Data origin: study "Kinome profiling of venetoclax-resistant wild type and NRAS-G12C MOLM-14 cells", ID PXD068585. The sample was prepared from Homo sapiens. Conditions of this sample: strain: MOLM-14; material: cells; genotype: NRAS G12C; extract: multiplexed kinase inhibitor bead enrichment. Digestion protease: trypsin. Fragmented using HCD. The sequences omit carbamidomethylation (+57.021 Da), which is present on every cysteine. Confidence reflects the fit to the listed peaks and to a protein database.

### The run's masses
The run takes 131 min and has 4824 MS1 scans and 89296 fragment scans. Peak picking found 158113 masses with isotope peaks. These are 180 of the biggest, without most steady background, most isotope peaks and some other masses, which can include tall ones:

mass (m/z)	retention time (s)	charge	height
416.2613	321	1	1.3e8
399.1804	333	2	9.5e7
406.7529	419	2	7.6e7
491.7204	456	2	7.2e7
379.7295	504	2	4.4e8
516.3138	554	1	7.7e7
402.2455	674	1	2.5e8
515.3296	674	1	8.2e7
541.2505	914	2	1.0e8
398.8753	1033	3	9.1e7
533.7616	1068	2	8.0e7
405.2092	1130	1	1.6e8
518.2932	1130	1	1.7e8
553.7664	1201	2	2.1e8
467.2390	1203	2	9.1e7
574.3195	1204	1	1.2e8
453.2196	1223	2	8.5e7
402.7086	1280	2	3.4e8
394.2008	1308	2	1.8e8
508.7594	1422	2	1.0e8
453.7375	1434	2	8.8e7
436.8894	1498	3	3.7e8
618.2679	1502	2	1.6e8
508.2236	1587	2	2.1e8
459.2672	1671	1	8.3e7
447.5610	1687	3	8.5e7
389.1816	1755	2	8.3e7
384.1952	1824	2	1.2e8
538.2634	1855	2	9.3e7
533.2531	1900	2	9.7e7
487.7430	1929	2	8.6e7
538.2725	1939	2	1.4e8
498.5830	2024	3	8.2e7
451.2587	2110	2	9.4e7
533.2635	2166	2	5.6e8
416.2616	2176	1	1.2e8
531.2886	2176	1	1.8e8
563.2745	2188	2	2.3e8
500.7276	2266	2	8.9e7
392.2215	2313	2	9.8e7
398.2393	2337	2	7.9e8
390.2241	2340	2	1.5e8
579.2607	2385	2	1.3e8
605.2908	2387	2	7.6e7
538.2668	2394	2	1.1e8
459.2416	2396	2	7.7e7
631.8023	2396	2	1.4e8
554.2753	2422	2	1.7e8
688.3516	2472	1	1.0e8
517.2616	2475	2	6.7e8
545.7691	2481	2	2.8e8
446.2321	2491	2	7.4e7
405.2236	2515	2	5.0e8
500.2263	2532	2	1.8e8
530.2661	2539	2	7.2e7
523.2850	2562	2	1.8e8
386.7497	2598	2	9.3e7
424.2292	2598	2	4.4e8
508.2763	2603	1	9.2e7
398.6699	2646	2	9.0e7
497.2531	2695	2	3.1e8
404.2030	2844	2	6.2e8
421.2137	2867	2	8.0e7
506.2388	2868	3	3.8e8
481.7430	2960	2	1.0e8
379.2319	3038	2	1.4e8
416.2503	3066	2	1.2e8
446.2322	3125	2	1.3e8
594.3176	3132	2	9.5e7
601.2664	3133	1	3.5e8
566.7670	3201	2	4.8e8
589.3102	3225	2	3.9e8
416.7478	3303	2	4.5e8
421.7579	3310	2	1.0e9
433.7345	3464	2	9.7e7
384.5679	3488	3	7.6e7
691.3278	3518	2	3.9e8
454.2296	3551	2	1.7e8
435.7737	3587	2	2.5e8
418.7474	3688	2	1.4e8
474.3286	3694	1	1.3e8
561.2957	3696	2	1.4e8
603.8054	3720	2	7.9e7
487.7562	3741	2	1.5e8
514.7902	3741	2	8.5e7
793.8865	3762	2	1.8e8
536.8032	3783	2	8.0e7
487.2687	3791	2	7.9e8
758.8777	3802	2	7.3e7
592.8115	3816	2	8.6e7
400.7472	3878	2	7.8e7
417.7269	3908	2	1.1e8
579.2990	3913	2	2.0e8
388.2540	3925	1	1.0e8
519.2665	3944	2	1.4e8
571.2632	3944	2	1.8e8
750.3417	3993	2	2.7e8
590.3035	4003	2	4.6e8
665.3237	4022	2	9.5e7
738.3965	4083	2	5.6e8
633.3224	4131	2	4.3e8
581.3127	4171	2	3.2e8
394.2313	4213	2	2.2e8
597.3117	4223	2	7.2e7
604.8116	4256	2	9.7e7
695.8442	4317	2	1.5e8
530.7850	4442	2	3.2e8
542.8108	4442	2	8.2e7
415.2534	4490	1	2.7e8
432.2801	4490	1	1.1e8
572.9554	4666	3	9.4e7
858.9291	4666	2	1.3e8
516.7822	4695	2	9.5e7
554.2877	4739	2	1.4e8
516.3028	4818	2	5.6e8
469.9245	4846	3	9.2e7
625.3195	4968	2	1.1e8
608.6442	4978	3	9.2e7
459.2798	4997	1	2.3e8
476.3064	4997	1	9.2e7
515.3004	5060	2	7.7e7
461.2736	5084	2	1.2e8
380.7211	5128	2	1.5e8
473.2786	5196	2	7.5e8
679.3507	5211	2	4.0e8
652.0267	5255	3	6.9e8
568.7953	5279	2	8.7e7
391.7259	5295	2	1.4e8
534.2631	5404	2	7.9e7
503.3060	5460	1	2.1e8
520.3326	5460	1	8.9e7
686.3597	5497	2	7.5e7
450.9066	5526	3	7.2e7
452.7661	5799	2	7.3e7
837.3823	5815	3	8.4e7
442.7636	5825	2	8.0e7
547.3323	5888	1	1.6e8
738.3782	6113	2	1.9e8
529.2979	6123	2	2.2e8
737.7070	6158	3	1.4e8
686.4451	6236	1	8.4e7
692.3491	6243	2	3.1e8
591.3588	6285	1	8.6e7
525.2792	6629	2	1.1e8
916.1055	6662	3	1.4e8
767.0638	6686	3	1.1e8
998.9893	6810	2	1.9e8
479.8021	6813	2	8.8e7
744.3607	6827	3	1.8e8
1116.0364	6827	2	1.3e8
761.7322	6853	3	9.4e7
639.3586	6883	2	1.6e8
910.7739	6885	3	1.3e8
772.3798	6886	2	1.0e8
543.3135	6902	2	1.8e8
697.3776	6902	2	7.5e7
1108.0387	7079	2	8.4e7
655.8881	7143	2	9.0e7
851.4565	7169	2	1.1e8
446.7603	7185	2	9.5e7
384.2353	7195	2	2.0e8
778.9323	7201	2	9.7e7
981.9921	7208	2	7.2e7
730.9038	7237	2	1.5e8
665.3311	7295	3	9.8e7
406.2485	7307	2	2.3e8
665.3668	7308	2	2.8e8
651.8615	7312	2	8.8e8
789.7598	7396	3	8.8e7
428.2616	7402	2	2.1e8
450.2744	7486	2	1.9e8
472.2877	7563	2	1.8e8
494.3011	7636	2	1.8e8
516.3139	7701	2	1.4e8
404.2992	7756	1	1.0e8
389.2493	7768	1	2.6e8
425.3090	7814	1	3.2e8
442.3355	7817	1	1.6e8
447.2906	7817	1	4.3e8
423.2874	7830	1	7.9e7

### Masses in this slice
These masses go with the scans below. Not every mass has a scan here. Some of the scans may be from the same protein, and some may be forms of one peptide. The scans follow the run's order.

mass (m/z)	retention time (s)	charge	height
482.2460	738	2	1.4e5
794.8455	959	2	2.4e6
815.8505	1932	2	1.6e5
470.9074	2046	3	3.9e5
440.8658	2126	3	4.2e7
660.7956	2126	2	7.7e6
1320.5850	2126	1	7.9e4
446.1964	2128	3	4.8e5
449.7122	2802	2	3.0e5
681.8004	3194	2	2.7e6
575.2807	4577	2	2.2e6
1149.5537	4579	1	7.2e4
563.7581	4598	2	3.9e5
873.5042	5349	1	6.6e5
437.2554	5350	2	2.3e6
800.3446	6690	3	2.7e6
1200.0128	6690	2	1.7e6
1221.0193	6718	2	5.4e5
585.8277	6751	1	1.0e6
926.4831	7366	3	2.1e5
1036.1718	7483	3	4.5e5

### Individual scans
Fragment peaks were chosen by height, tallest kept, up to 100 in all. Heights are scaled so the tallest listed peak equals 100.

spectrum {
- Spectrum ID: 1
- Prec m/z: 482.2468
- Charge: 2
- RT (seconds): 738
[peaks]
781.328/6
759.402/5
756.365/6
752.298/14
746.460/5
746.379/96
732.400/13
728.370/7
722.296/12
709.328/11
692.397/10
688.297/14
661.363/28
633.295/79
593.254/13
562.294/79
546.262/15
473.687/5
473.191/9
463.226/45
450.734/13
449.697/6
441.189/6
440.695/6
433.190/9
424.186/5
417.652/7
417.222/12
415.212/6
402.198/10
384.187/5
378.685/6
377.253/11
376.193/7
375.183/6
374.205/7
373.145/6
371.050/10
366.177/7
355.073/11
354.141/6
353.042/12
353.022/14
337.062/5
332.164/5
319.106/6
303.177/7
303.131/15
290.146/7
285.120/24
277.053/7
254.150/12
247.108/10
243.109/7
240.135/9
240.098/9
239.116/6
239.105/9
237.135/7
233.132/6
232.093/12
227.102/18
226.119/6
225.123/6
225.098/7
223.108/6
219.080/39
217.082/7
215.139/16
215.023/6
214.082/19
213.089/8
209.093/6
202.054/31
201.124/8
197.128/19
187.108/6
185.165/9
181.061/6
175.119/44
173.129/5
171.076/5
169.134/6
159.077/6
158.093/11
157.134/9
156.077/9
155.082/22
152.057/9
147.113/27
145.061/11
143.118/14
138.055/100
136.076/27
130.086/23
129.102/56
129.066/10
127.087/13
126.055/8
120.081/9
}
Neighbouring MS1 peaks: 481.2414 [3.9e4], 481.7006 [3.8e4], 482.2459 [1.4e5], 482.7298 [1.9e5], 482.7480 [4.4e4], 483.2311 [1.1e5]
Suggested sequence: SGSAVVSGGSR [0.99]
From: Keratin, type II cytoskeletal 2 epidermal (KRT2, P35908) (or a close relative), a common contaminant
Interpreted peaks: 145.061 [b2], 158.093 [y1-NH3], 175.119 [y1], 214.082 [b3-H2O], 232.093 [b3], 285.120 [b4-H2O], 303.131 [b4], 374.205 [a5], 376.193 [y4], 384.187 [b5-H2O], 402.198 [b5], 463.226 [y5], 562.294 [y6], 661.363 [y7], 732.400 [y8]

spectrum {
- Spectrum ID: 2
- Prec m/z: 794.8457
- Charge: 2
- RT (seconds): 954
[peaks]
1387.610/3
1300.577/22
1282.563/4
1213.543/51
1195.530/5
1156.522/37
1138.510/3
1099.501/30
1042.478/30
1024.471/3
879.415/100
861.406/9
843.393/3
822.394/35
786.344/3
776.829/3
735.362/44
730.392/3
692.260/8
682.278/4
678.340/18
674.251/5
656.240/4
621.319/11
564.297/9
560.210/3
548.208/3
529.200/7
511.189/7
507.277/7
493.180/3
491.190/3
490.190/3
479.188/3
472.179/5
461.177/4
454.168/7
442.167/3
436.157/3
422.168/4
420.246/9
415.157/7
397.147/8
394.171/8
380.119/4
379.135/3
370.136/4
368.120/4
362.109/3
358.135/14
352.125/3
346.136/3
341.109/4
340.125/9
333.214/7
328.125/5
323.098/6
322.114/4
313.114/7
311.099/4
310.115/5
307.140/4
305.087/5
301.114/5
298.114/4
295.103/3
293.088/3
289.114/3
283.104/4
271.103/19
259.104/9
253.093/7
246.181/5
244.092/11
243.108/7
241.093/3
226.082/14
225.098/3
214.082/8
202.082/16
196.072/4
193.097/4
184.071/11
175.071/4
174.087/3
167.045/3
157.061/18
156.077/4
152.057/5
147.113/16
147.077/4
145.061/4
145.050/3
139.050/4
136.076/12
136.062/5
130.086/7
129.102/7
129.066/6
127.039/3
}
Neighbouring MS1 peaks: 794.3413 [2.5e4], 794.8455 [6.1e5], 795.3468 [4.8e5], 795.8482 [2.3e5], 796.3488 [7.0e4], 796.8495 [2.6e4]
Suggested sequence: GGSSSGGGYGSGGGGSSSVK [0.99]
From: Keratin, type II cytoskeletal 2 epidermal (KRT2, P35908) (or a close relative), a common contaminant
Interpreted peaks: 129.102 [y1-H2O], 130.086 [y1-NH3], 136.076 [imm(Y)], 145.061 [internal-GS], 147.077 [internal-SS-CO], 147.113 [y1], 157.061 [internal-SS-H2O], 174.087 [a3], 175.071 [internal-SS], 184.071 [b3-H2O], 202.082 [b3], 246.181 [y2], 259.104 [internal-SGGG], 271.103 [b4-H2O], 289.114 [b4], 333.214 [y3], 358.135 [b5-H2O], 415.157 [b6-H2O], 420.246 [y4], 472.179 [b7-H2O], 490.190 [b7], 507.277 [y5], 529.200 [b8-H2O], 564.297 [y6], 621.319 [y7], 678.340 [y8], 692.260 [b9-H2O], 735.362 [y9], 822.394 [y10], 861.406 [y11-H2O], 879.415 [y11], 1024.471 [y12-H2O], 1042.478 [y12], 1099.501 [y13], 1138.510 [y14-H2O], 1156.522 [y14], 1195.530 [y15-H2O], 1213.543 [y15], 1282.563 [y16-H2O], 1300.577 [y16], 1387.610 [y17]

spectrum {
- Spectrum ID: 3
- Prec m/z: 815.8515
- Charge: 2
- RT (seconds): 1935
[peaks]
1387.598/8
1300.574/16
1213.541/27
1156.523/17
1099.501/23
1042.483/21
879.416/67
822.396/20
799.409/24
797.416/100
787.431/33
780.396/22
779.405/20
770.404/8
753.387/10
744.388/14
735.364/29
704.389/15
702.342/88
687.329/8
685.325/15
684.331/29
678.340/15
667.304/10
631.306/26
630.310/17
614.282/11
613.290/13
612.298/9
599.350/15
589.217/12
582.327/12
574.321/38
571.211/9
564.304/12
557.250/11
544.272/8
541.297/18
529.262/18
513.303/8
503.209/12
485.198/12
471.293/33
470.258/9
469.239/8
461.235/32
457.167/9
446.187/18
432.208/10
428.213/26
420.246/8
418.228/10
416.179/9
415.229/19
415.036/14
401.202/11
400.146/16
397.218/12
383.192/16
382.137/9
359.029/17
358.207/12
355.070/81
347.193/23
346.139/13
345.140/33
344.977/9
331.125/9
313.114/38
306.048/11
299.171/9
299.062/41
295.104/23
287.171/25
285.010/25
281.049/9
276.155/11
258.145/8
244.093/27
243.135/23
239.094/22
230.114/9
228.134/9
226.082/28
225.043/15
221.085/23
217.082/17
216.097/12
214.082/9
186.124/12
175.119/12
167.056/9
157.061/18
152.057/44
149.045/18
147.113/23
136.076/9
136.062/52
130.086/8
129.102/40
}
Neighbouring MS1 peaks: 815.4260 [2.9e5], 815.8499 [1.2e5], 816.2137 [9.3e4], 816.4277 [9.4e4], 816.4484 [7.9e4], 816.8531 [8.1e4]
Relative to scan 2, this peptide measures about 42.01 Da heavier. The peaks in common include scan 2's y10, y11, y12, y13, y14, y15, y16 and y17. Shifted by that mass: that scan's b3 to 244.093, b4 to 331.125.
Suggested sequence: (ac)-GGSSSGGGYGSGGGGSSSVK [0.80]
From: Keratin, type II cytoskeletal 2 epidermal (KRT2, P35908) (or a close relative), a common contaminant, if the peptide is right
Interpreted peaks: 129.102 [y1-H2O], 130.086 [y1-NH3], 136.076 [imm(Y)], 147.113 [y1], 157.061 [b2], 216.097 [a3], 226.082 [b3-H2O], 244.093 [b3], 313.114 [b4-H2O], 331.125 [b4], 400.146 [b5-H2O], 420.246 [y4], 457.167 [b6-H2O], 564.304 [y6], 571.211 [b8-H2O], 589.217 [b8], 678.340 [y8], 735.364 [y9], 822.396 [y10], 879.416 [y11], 1042.483 [y12], 1099.501 [y13], 1156.523 [y14], 1213.541 [y15], 1300.574 [y16], 1387.598 [y17]

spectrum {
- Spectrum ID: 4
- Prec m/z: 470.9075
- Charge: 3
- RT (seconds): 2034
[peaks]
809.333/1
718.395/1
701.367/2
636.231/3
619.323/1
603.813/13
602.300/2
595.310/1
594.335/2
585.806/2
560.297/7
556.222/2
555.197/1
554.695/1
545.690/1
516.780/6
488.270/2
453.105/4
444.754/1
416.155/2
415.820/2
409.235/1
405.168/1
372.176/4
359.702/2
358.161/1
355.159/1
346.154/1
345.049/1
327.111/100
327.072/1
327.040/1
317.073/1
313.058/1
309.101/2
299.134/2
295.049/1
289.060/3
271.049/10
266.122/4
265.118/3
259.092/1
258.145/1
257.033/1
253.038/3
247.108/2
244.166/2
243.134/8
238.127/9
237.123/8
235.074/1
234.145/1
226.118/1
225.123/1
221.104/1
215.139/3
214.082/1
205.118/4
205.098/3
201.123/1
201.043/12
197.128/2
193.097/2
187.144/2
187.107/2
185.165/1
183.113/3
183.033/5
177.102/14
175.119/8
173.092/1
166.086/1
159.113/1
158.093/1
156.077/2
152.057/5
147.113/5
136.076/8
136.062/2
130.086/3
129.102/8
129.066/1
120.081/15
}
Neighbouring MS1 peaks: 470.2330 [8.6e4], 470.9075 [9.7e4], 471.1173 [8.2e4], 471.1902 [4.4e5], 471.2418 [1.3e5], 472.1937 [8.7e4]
Suggested sequence: GFSSGSAVVSGGSRR [0.99]
From: Keratin, type II cytoskeletal 2 epidermal (KRT2, P35908) (or a close relative), a common contaminant
Interpreted peaks: 120.081 [imm(F)], 158.093 [y1-NH3], 175.119 [y1], 177.102 [a2], 205.098 [b2], 258.145 [internal-SAV], 359.702 [y7++], 409.235 [y8++], 444.754 [y9++], 488.270 [y10++], 516.780 [y11++], 560.297 [y12++], 602.300 [y6-NH3], 603.813 [y13++], 619.323 [y6], 701.367 [y7-NH3], 718.395 [y7]

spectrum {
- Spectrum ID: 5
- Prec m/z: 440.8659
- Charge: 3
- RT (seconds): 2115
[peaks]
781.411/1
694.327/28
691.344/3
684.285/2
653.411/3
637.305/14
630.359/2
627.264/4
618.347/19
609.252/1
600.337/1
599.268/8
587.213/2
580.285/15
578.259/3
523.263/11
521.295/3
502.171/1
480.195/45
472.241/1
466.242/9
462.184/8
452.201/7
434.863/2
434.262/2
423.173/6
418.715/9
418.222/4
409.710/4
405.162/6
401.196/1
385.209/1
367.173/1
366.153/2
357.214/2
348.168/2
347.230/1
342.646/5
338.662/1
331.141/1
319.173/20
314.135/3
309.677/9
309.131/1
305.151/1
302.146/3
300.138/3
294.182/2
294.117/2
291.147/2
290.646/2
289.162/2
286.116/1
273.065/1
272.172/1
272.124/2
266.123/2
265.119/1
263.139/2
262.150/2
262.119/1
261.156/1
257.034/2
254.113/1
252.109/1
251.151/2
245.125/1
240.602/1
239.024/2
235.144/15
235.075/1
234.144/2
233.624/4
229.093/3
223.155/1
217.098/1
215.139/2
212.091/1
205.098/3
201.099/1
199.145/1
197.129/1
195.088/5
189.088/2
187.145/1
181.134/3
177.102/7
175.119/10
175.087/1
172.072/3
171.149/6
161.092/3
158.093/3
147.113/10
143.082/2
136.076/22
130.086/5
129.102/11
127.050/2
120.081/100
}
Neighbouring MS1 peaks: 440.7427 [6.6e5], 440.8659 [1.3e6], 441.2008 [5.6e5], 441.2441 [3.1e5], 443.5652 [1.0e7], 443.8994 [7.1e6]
Suggested sequence: HGGGGGGFGGGGFGSR [0.99]
From: Keratin, type II cytoskeletal 2 epidermal (KRT2, P35908) (or a close relative), a common contaminant
Interpreted peaks: 120.081 [imm(F)], 158.093 [y1-NH3], 172.072 [internal-GGG], 175.119 [y1], 177.102 [internal-GF-CO], 195.088 [b2], 205.098 [internal-GF], 212.091 [b6++], 229.093 [internal-GGGG], 233.624 [y4++], 240.602 [b7++], 245.125 [y2-NH3], 252.109 [b3], 262.119 [internal-GGF], 262.150 [y2], 290.646 [y6++], 302.146 [y3-NH3], 309.131 [b4], 314.135 [b8++], 319.173 [y3], 338.662 [y8-H2O++], 342.646 [b9++], 366.153 [b5], 405.162 [b6-H2O], 423.173 [b6], 434.863 [prec-H2O+++], 452.201 [a7], 462.184 [b7-H2O], 466.242 [y4], 480.195 [b7], 523.263 [y5], 580.285 [y6], 599.268 [a8], 609.252 [b8-H2O], 627.264 [b8], 637.305 [y7], 684.285 [b9], 694.327 [y8]

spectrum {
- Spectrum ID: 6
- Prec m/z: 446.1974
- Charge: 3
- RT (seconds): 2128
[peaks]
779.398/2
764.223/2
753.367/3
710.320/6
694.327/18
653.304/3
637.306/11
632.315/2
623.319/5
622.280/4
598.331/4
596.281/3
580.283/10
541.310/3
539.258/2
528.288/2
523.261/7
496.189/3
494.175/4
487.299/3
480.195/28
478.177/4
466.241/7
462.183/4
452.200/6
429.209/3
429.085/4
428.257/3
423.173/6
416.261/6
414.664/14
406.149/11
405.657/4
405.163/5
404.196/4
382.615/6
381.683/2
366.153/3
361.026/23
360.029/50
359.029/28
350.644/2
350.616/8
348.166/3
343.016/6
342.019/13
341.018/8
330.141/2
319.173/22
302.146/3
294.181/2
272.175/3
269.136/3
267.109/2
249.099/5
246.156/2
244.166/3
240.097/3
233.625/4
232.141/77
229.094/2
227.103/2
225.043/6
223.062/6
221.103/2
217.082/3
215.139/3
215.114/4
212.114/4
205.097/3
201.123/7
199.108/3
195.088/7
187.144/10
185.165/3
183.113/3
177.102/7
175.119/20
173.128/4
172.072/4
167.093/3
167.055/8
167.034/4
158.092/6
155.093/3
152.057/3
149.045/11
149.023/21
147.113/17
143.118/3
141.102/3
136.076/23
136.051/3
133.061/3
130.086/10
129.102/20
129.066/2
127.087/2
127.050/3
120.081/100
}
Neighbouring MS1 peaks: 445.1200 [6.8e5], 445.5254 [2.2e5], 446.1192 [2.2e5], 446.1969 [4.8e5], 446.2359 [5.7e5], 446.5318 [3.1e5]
Suggested sequence: unidentified

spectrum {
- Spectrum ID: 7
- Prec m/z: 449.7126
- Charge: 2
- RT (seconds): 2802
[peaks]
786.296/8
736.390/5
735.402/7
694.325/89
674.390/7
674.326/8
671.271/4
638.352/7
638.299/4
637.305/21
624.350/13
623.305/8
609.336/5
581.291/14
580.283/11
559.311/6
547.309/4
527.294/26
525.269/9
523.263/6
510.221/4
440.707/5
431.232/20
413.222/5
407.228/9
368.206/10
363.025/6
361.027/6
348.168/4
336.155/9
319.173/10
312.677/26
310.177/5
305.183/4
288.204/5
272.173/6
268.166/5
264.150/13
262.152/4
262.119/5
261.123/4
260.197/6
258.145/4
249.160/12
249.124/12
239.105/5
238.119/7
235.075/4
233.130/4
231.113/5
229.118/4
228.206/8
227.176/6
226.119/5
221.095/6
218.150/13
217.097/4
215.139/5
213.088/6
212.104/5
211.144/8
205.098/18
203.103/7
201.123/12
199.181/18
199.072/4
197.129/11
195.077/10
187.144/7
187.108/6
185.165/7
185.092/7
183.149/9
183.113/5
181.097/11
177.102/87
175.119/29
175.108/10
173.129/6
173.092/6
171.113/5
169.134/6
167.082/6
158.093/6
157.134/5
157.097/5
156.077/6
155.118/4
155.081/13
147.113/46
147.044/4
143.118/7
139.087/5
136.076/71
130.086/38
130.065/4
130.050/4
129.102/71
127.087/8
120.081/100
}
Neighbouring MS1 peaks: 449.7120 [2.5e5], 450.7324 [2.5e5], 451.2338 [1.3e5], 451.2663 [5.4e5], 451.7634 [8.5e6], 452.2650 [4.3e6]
Relative to scan 5, this peptide measures about 422.17 Da lighter. The peaks in common include scan 5's y1, y2, y3, y5, y6, y7 and y8. Moved by the same mass: scan 5's b8 to 205.098 (b2 here), b9 to 262.119 (b3 here).
Suggested sequence: GFGGGGFGSR [0.99]
From: Keratin, type II cytoskeletal 2 epidermal (KRT2, P35908) (or a close relative), a common contaminant
Interpreted peaks: 120.081 [imm(F)], 158.093 [y1-NH3], 175.119 [y1], 177.102 [a2], 205.098 [b2], 262.119 [b3], 262.152 [y2], 319.173 [y3], 440.707 [prec-H2O++], 523.263 [y5], 580.283 [y6], 637.305 [y7], 694.325 [y8]

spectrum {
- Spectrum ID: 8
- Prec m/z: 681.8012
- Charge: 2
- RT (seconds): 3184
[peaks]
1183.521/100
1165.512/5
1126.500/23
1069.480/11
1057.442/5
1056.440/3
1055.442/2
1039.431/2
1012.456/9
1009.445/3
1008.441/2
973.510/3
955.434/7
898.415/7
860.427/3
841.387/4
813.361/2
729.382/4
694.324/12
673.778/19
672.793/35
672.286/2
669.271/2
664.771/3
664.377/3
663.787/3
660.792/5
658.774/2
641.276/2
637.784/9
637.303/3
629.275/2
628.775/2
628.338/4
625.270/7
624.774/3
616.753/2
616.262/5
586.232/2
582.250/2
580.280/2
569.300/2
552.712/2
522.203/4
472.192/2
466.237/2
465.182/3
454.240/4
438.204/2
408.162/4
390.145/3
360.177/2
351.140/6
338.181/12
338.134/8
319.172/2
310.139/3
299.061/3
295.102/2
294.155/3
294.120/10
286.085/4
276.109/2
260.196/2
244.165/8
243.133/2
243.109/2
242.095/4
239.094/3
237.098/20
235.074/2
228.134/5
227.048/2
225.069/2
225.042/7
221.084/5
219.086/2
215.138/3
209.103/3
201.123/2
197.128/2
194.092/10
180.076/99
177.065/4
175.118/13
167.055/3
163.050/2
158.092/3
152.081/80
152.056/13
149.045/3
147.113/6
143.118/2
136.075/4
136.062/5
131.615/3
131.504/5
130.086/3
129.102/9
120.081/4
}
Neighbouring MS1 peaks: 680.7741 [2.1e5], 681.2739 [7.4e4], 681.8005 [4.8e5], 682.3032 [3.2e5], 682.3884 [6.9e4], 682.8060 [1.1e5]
Compared with scan 5, this peptide measures about 42.01 Da heavier. Shared peaks include that scan's y1, y3, y4, y6, y7 and y8. Shifted by that mass: that scan's b2 to 237.098, b3 to 294.120, b4 to 351.140, b5 to 408.162, b6 to 465.182.
Suggested sequence: (ac)-HGGGGGGFGGGGFGSR [0.85]
From: Keratin, type II cytoskeletal 2 epidermal (KRT2, P35908) (or a close relative), a common contaminant
Interpreted peaks: 120.081 [imm(F)], 152.081 [a1], 158.092 [y1-NH3], 175.118 [y1], 180.076 [b1], 209.103 [a2], 219.086 [b2-H2O], 237.098 [b2], 276.109 [b3-H2O], 294.120 [b3], 319.172 [y3], 351.140 [b4], 408.162 [b5], 465.182 [b6], 466.237 [y4], 522.203 [b7], 580.280 [y6], 637.303 [y7], 641.276 [a8], 669.271 [b8], 672.793 [prec-H2O++], 694.324 [y8], 841.387 [y9], 898.415 [y10], 955.434 [y11], 1012.456 [y12], 1069.480 [y13], 1126.500 [y14], 1165.512 [y15-H2O], 1183.521 [y15]

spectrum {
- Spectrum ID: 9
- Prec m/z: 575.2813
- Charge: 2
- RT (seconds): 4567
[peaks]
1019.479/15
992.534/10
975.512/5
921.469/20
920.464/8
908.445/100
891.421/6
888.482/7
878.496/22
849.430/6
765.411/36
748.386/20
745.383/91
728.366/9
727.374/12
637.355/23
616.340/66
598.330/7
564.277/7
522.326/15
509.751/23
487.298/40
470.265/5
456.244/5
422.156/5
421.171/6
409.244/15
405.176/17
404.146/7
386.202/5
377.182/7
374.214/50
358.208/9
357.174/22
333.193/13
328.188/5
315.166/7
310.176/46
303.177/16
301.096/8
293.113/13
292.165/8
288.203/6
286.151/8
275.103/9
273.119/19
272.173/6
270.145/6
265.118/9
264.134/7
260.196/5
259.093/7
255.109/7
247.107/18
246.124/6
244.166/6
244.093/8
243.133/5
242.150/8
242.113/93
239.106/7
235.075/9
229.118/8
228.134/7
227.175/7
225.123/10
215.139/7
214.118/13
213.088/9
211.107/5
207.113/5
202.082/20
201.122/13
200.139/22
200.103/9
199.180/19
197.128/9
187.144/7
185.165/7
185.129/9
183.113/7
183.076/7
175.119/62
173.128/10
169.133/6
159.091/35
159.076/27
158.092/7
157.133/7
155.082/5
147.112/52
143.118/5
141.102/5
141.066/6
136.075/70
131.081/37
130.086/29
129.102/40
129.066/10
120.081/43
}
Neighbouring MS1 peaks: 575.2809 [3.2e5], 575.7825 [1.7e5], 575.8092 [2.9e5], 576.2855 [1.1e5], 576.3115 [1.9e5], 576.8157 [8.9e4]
Suggested sequence: (ac)-AQYEEIAQR [0.90]
From: Keratin, type II cytoskeletal 2 epidermal (KRT2, P35908) (or a close relative), a common contaminant
Interpreted peaks: 136.075 [imm(Y)], 157.133 [internal-IA-CO], 158.092 [y1-NH3], 175.119 [y1], 185.129 [internal-IA], 200.103 [internal-AQ], 214.118 [a2], 215.139 [internal-EI-CO], 225.123 [internal-EI-H2O], 242.113 [b2], 243.133 [internal-EI], 259.093 [internal-EE], 265.118 [internal-YE-CO], 275.103 [internal-YE-H2O], 286.151 [y2-NH3], 293.113 [internal-YE], 303.177 [y2], 374.214 [y3], 377.182 [a3], 404.146 [internal-YEE-H2O], 405.176 [b3], 421.171 [internal-QYE], 422.156 [internal-YEE], 487.298 [y4], 509.751 [y8-H2O++], 598.330 [y5-H2O], 616.340 [y5], 727.374 [y6-H2O], 745.383 [y6], 891.421 [y7-NH3], 908.445 [y7], 1019.479 [y8-NH3]

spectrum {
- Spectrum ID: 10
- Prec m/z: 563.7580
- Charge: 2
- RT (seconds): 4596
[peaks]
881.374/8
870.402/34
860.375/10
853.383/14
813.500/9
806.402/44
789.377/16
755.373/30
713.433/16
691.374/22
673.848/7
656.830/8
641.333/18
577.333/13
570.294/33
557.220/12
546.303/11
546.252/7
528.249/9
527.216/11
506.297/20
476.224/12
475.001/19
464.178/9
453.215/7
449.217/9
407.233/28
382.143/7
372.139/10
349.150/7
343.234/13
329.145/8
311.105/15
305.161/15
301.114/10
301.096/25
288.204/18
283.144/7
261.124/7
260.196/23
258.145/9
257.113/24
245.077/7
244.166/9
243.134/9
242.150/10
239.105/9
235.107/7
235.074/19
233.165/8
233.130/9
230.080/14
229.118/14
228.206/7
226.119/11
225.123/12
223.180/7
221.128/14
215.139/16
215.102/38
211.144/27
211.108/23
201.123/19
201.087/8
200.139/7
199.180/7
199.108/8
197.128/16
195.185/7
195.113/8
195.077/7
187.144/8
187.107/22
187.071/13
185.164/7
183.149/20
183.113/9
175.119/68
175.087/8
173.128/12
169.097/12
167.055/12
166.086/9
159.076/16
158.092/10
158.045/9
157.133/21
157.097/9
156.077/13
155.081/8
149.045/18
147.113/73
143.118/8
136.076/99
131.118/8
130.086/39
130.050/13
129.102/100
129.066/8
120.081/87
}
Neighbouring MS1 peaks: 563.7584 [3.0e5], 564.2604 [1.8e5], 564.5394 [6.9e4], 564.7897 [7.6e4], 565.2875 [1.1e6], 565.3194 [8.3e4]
Suggested sequence: (ac)-DVDNAYM(ox)IK [0.85]
From: Keratin, type II cytoskeletal 2 epidermal (KRT2, P35908) (or a close relative), a common contaminant
Interpreted peaks: 129.102 [y1-H2O], 130.050 [a1], 130.086 [y1-NH3], 136.076 [imm(Y)], 147.113 [y1], 158.045 [b1], 229.118 [a2], 239.105 [b2-H2O], 257.113 [b2], 260.196 [y2], 301.114 [internal-DNA], 329.145 [internal-VDN], 343.234 [y3-CH4SO], 349.150 [internal-NAY], 372.139 [b3], 382.143 [internal-AYM(ox)], 407.233 [y3], 464.178 [internal-DNAY], 506.297 [y4-CH4SO], 557.220 [b5], 570.294 [y4], 577.333 [y5-CH4SO], 641.333 [y5], 691.374 [y6-CH4SO], 755.373 [y6], 806.402 [y7-CH4SO], 870.402 [y7]

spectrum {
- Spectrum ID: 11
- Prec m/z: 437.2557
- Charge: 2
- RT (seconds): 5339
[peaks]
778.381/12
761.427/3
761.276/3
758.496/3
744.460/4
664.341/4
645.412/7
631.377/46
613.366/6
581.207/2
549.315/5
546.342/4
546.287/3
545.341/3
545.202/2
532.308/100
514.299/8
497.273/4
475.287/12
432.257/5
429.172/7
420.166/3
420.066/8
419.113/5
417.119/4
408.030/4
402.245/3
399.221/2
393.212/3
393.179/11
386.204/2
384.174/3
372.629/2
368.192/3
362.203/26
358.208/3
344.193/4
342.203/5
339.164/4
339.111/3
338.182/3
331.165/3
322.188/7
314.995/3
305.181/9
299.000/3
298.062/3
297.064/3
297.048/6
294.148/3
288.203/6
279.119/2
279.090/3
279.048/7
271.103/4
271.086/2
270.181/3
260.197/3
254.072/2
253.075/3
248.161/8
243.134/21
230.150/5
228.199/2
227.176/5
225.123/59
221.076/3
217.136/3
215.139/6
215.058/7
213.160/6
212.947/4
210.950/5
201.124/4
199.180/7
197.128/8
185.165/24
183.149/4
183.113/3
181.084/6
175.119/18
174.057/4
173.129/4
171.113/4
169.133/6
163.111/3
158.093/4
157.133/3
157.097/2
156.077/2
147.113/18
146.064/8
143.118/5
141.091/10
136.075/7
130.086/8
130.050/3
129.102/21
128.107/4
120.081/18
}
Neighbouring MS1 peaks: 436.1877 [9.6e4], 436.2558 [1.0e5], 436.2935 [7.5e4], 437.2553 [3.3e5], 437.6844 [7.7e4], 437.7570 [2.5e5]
Suggested sequence: (ac)-SLVGLGGTK [0.90]
From: Keratin, type II cytoskeletal 2 epidermal (KRT2, P35908) (or a close relative), a common contaminant
Interpreted peaks: 129.102 [y1-H2O], 130.050 [b1], 130.086 [y1-NH3], 143.118 [internal-GL-CO], 147.113 [y1], 157.097 [internal-VG], 171.113 [internal-GL], 185.165 [internal-LV-CO], 213.160 [internal-LV], 215.139 [a2], 225.123 [b2-H2O], 230.150 [y2-H2O], 243.134 [b2], 248.161 [y2], 270.181 [internal-LVG], 305.181 [y3], 342.203 [b3], 344.193 [y4-H2O], 362.203 [y4], 399.221 [b4], 475.287 [y5], 514.299 [y6-H2O], 532.308 [y6], 613.366 [y7-H2O], 631.377 [y7], 744.460 [y8]

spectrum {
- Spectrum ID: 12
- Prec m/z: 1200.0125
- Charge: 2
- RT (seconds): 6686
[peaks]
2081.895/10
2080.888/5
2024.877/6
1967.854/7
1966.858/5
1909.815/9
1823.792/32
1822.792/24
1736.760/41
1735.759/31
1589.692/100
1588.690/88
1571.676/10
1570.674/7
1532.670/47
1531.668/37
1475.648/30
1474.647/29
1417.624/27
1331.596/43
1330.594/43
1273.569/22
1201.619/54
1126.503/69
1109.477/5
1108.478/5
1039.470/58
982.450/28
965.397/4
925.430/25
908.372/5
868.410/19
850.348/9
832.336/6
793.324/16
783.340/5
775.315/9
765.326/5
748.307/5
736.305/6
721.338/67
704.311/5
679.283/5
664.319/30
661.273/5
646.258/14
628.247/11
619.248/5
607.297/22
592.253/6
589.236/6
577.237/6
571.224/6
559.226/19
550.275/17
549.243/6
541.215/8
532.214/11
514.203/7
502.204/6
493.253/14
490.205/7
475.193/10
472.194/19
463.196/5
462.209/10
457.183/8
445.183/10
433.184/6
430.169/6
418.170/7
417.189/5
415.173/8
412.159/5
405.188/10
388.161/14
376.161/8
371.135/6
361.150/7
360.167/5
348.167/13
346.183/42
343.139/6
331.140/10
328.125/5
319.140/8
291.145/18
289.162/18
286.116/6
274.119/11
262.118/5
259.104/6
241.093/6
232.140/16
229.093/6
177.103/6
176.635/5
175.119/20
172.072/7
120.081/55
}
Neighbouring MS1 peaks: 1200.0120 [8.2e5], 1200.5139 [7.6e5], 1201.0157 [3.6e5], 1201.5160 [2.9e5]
Suggested sequence: GGGFGGGSSFGGGSGFSGGGFGGGGFGGGR [0.99]
From: Keratin, type II cytoskeletal 2 epidermal (KRT2, P35908) (or a close relative), a common contaminant
Interpreted peaks: 120.081 [imm(F)], 172.072 [b3], 175.119 [y1], 229.093 [internal-GGGG], 232.140 [y2], 259.104 [internal-GGGS], 262.118 [internal-GGF], 289.162 [y3], 291.145 [a4], 319.140 [b4], 346.183 [y4], 348.167 [a5], 376.161 [b5], 405.188 [a6], 415.173 [b6-H2O], 433.184 [b6], 462.209 [a7], 472.194 [b7-H2O], 490.205 [b7], 493.253 [y5], 549.243 [a8], 550.275 [y6], 559.226 [b8-H2O], 577.237 [b8], 607.297 [y7], 646.258 [b9-H2O], 664.319 [y8], 704.311 [y9-NH3], 721.338 [y9], 793.324 [b10-H2O], 850.348 [b11-H2O], 868.410 [y10], 925.430 [y11], 982.450 [y12], 1039.470 [y13], 1109.477 [y14-NH3], 1126.503 [y14], 1273.569 [y15], 1330.594 [y16], 1331.596 [y16 isotope], 1417.624 [y17], 1474.647 [y18], 1475.648 [y18 isotope], 1531.668 [y19], 1532.670 [y19 isotope], 1570.674 [y20-H2O], 1571.676 [y20-NH3], 1588.690 [y20], 1589.692 [y20 isotope], 1735.759 [y21], 1736.760 [y21 isotope], 1822.792 [y22], 1823.792 [y22 isotope], 1909.815 [y23], 1966.858 [y24], 1967.854 [y24 isotope], 2080.888 [y26], 2081.895 [y26 isotope]

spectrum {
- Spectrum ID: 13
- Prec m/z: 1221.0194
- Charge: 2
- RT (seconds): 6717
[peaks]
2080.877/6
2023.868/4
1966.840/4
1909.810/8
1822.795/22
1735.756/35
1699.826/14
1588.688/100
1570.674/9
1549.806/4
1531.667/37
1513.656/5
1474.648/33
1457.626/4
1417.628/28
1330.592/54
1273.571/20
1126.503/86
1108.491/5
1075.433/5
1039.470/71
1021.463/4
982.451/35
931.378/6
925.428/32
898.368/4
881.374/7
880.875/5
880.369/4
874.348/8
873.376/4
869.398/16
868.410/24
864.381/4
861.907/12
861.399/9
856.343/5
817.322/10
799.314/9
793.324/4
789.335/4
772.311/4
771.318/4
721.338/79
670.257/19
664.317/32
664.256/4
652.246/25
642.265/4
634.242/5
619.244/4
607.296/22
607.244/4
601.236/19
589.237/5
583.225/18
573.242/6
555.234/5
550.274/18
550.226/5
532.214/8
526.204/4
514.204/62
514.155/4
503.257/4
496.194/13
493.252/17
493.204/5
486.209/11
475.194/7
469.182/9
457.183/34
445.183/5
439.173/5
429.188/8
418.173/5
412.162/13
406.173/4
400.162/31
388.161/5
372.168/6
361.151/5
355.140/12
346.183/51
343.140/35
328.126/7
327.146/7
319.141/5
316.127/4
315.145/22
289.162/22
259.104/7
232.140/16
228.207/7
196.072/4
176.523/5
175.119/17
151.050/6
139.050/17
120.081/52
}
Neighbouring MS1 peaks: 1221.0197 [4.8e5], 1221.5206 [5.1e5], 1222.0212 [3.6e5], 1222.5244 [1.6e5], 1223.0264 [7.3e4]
Suggested sequence: not identified

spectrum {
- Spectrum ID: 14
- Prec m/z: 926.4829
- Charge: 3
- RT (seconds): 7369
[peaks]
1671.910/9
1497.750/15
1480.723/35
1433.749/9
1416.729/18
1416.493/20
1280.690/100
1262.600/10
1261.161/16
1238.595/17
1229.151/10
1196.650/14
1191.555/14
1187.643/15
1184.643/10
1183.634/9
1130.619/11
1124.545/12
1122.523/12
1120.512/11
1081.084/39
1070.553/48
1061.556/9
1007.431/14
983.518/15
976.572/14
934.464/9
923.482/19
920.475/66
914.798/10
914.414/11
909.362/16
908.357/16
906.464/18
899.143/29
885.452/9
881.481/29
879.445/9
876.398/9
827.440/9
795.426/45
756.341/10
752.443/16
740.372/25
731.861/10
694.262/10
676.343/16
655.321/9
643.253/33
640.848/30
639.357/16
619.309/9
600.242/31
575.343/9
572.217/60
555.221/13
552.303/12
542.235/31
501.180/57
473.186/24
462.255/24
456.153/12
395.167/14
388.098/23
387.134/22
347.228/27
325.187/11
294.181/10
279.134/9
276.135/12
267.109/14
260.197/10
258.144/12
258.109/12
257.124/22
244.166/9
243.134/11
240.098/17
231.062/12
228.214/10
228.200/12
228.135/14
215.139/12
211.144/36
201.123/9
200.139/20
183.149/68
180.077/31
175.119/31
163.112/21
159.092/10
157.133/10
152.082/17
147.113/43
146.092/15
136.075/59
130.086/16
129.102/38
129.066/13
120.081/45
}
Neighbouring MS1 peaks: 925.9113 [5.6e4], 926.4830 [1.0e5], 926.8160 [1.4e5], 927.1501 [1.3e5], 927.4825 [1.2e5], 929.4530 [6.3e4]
Suggested sequence: QQM(ox)NVGTRPINLEPIFQGYIDSLK [0.99]
From: Keratin, type II cytoskeletal 2 epidermal (KRT2, P35908) (or a close relative), a common contaminant
Interpreted peaks: 120.081 [imm(F)], 129.102 [y1-H2O], 130.086 [y1-NH3], 136.075 [imm(Y)], 147.113 [y1], 183.149 [internal-PI-CO], 200.139 [internal-IN-CO], 201.123 [internal-SL], 211.144 [internal-PI], 215.139 [internal-LE-CO], 228.135 [internal-IN], 240.098 [b2-NH3], 243.134 [internal-LE], 257.124 [b2], 258.144 [internal-VGT], 260.197 [y2], 276.135 [internal-FQ], 325.187 [internal-PIN], 347.228 [y3], 387.134 [b3-NH3], 462.255 [y4], 501.180 [b4-NH3], 575.343 [y5], 600.242 [b5-NH3], 619.309 [b11-H2O++], 640.848 [y11++], 676.343 [b12-NH3++], 740.372 [b13-H2O++], 795.426 [y7], 906.464 [y8-NH3], 914.414 [b8-NH3], 920.475 [prec-H2O+++], 923.482 [y8], 1070.553 [y9], 1081.084 [y19++], 1124.545 [b10-NH3], 1130.619 [y20++], 1183.634 [y10], 1184.643 [y10 isotope], 1187.643 [y21++], 1238.595 [b11-NH3], 1261.161 [y22++], 1280.690 [y11], 1433.749 [b13-CH4SO], 1480.723 [b13-NH3], 1497.750 [b13]

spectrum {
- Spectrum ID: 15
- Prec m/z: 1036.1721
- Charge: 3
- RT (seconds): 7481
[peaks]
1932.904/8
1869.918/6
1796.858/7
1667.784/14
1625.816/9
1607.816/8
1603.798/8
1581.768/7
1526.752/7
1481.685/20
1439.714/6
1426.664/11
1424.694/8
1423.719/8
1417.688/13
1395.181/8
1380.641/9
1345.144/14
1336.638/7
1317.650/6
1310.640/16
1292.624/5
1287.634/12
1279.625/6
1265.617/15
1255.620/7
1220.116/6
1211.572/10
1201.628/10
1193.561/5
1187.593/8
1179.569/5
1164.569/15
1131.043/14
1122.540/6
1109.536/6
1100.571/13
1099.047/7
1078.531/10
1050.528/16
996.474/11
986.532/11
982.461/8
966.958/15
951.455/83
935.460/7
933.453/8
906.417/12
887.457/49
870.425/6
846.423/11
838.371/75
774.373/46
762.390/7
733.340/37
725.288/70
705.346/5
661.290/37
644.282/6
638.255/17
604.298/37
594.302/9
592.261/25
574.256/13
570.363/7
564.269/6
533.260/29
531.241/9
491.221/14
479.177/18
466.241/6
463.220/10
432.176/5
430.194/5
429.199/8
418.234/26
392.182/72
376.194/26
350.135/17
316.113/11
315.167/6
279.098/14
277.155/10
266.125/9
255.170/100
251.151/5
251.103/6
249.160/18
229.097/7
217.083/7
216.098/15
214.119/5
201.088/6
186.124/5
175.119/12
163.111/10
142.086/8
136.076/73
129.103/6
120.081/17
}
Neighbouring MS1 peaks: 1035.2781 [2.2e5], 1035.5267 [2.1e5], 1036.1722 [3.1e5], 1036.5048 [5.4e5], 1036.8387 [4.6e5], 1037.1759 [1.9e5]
Suggested sequence: (ac)-VLYDAEISQIHQSVTDTNVILSM(ox)DNSR [0.90]
From: Keratin, type II cytoskeletal 2 epidermal (KRT2, P35908) (or a close relative), a common contaminant
Interpreted peaks: 136.076 [imm(Y)], 142.086 [b1], 175.119 [y1], 186.124 [internal-NV-CO], 201.088 [internal-AE], 214.119 [internal-NV], 216.098 [internal-SQ], 217.083 [internal-TD], 249.160 [internal-LY-CO], 251.103 [internal-YD-CO], 251.151 [internal-IH], 255.170 [b2], 266.125 [internal-HQ], 277.155 [internal-LY], 279.098 [internal-YD], 315.167 [internal-QSV], 316.113 [internal-DAE], 350.135 [internal-YDA], 376.194 [y3], 392.182 [internal-LYD], 418.234 [b3], 429.199 [internal-DAEI], 430.194 [internal-DTNV], 463.220 [internal-LYDA], 466.241 [internal-SQIH], 479.177 [internal-YDAE], 491.221 [y4], 533.260 [b4], 574.256 [y5-CH4SO], 604.298 [b5], 638.255 [y5], 661.290 [y6-CH4SO], 705.346 [a6], 725.288 [y6], 733.340 [b6], 774.373 [y7-CH4SO], 838.371 [y7], 846.423 [b7], 887.457 [y8-CH4SO], 933.453 [b8], 951.455 [y8], 966.958 [y17++], 986.532 [y9-CH4SO], 1050.528 [y9], 1078.531 [b19++], 1099.047 [y20-CH4SO++], 1100.571 [y10-CH4SO], 1122.540 [y20-NH3++], 1131.043 [y20++], 1164.569 [y10], 1187.593 [y21++], 1255.620 [y23-CH4SO++], 1265.617 [y11], 1287.634 [y23++], 1336.638 [y24-NH3++], 1345.144 [y24++], 1380.641 [y12], 1417.688 [y13-CH4SO], 1426.664 [y25++], 1439.714 [b12], 1481.685 [y13], 1526.752 [b13], 1603.798 [y15-CH4SO], 1607.816 [b14-H2O], 1625.816 [b14], 1667.784 [y15], 1932.904 [y17]

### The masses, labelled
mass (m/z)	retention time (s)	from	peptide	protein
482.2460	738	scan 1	SGSAVVSGGSR	KRT2 (or a close relative), a contaminant
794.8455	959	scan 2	GGSSSGGGYGSGGGGSSSVK	KRT2 (or a close relative), a contaminant
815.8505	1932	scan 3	(ac)-GGSSSGGGYGSGGGGSSSVK (uncertain)	KRT2 (or a close relative), a contaminant, if the peptide is right
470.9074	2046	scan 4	GFSSGSAVVSGGSRR	KRT2 (or a close relative), a contaminant
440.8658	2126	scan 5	HGGGGGGFGGGGFGSR	KRT2 (or a close relative), a contaminant
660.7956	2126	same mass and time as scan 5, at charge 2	HGGGGGGFGGGGFGSR	KRT2 (or a close relative), a contaminant
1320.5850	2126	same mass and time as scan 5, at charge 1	HGGGGGGFGGGGFGSR	KRT2 (or a close relative), a contaminant
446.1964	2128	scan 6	unknown	-
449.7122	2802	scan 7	GFGGGGFGSR	KRT2 (or a close relative), a contaminant
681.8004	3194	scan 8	(ac)-HGGGGGGFGGGGFGSR	KRT2 (or a close relative), a contaminant
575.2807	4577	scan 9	(ac)-AQYEEIAQR	KRT2 (or a close relative), a contaminant
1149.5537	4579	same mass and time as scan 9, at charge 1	(ac)-AQYEEIAQR	KRT2 (or a close relative), a contaminant
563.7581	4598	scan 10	(ac)-DVDNAYM(ox)IK	KRT2 (or a close relative), a contaminant
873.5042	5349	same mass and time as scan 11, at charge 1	(ac)-SLVGLGGTK	KRT2 (or a close relative), a contaminant
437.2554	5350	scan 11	(ac)-SLVGLGGTK	KRT2 (or a close relative), a contaminant
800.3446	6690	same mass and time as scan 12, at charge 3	GGGFGGGSSFGGGSGFSGGGFGGGGFGGGR	KRT2 (or a close relative), a contaminant
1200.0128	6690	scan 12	GGGFGGGSSFGGGSGFSGGGFGGGGFGGGR	KRT2 (or a close relative), a contaminant
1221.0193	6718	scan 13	unknown	-
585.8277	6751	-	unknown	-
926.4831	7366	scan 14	QQM(ox)NVGTRPINLEPIFQGYIDSLK	KRT2 (or a close relative), a contaminant
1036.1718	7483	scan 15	(ac)-VLYDAEISQIHQSVTDTNVILSM(ox)DNSR	KRT2 (or a close relative), a contaminant

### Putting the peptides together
- Scans 1, 2, 4, 5, 7, 8, 9, 10, 11, 12, 14 and 15: 11 peptides of Keratin, type II cytoskeletal 2 epidermal (KRT2, P35908), a common contaminant. These scans cover residues 21-35, 46-70, 93-122, 214-237, 288-296, 315-341, 354-362 and 604-623 of its 639 residues. 1 of the peptides could also come from a close relative. Scan 3 may belong here too.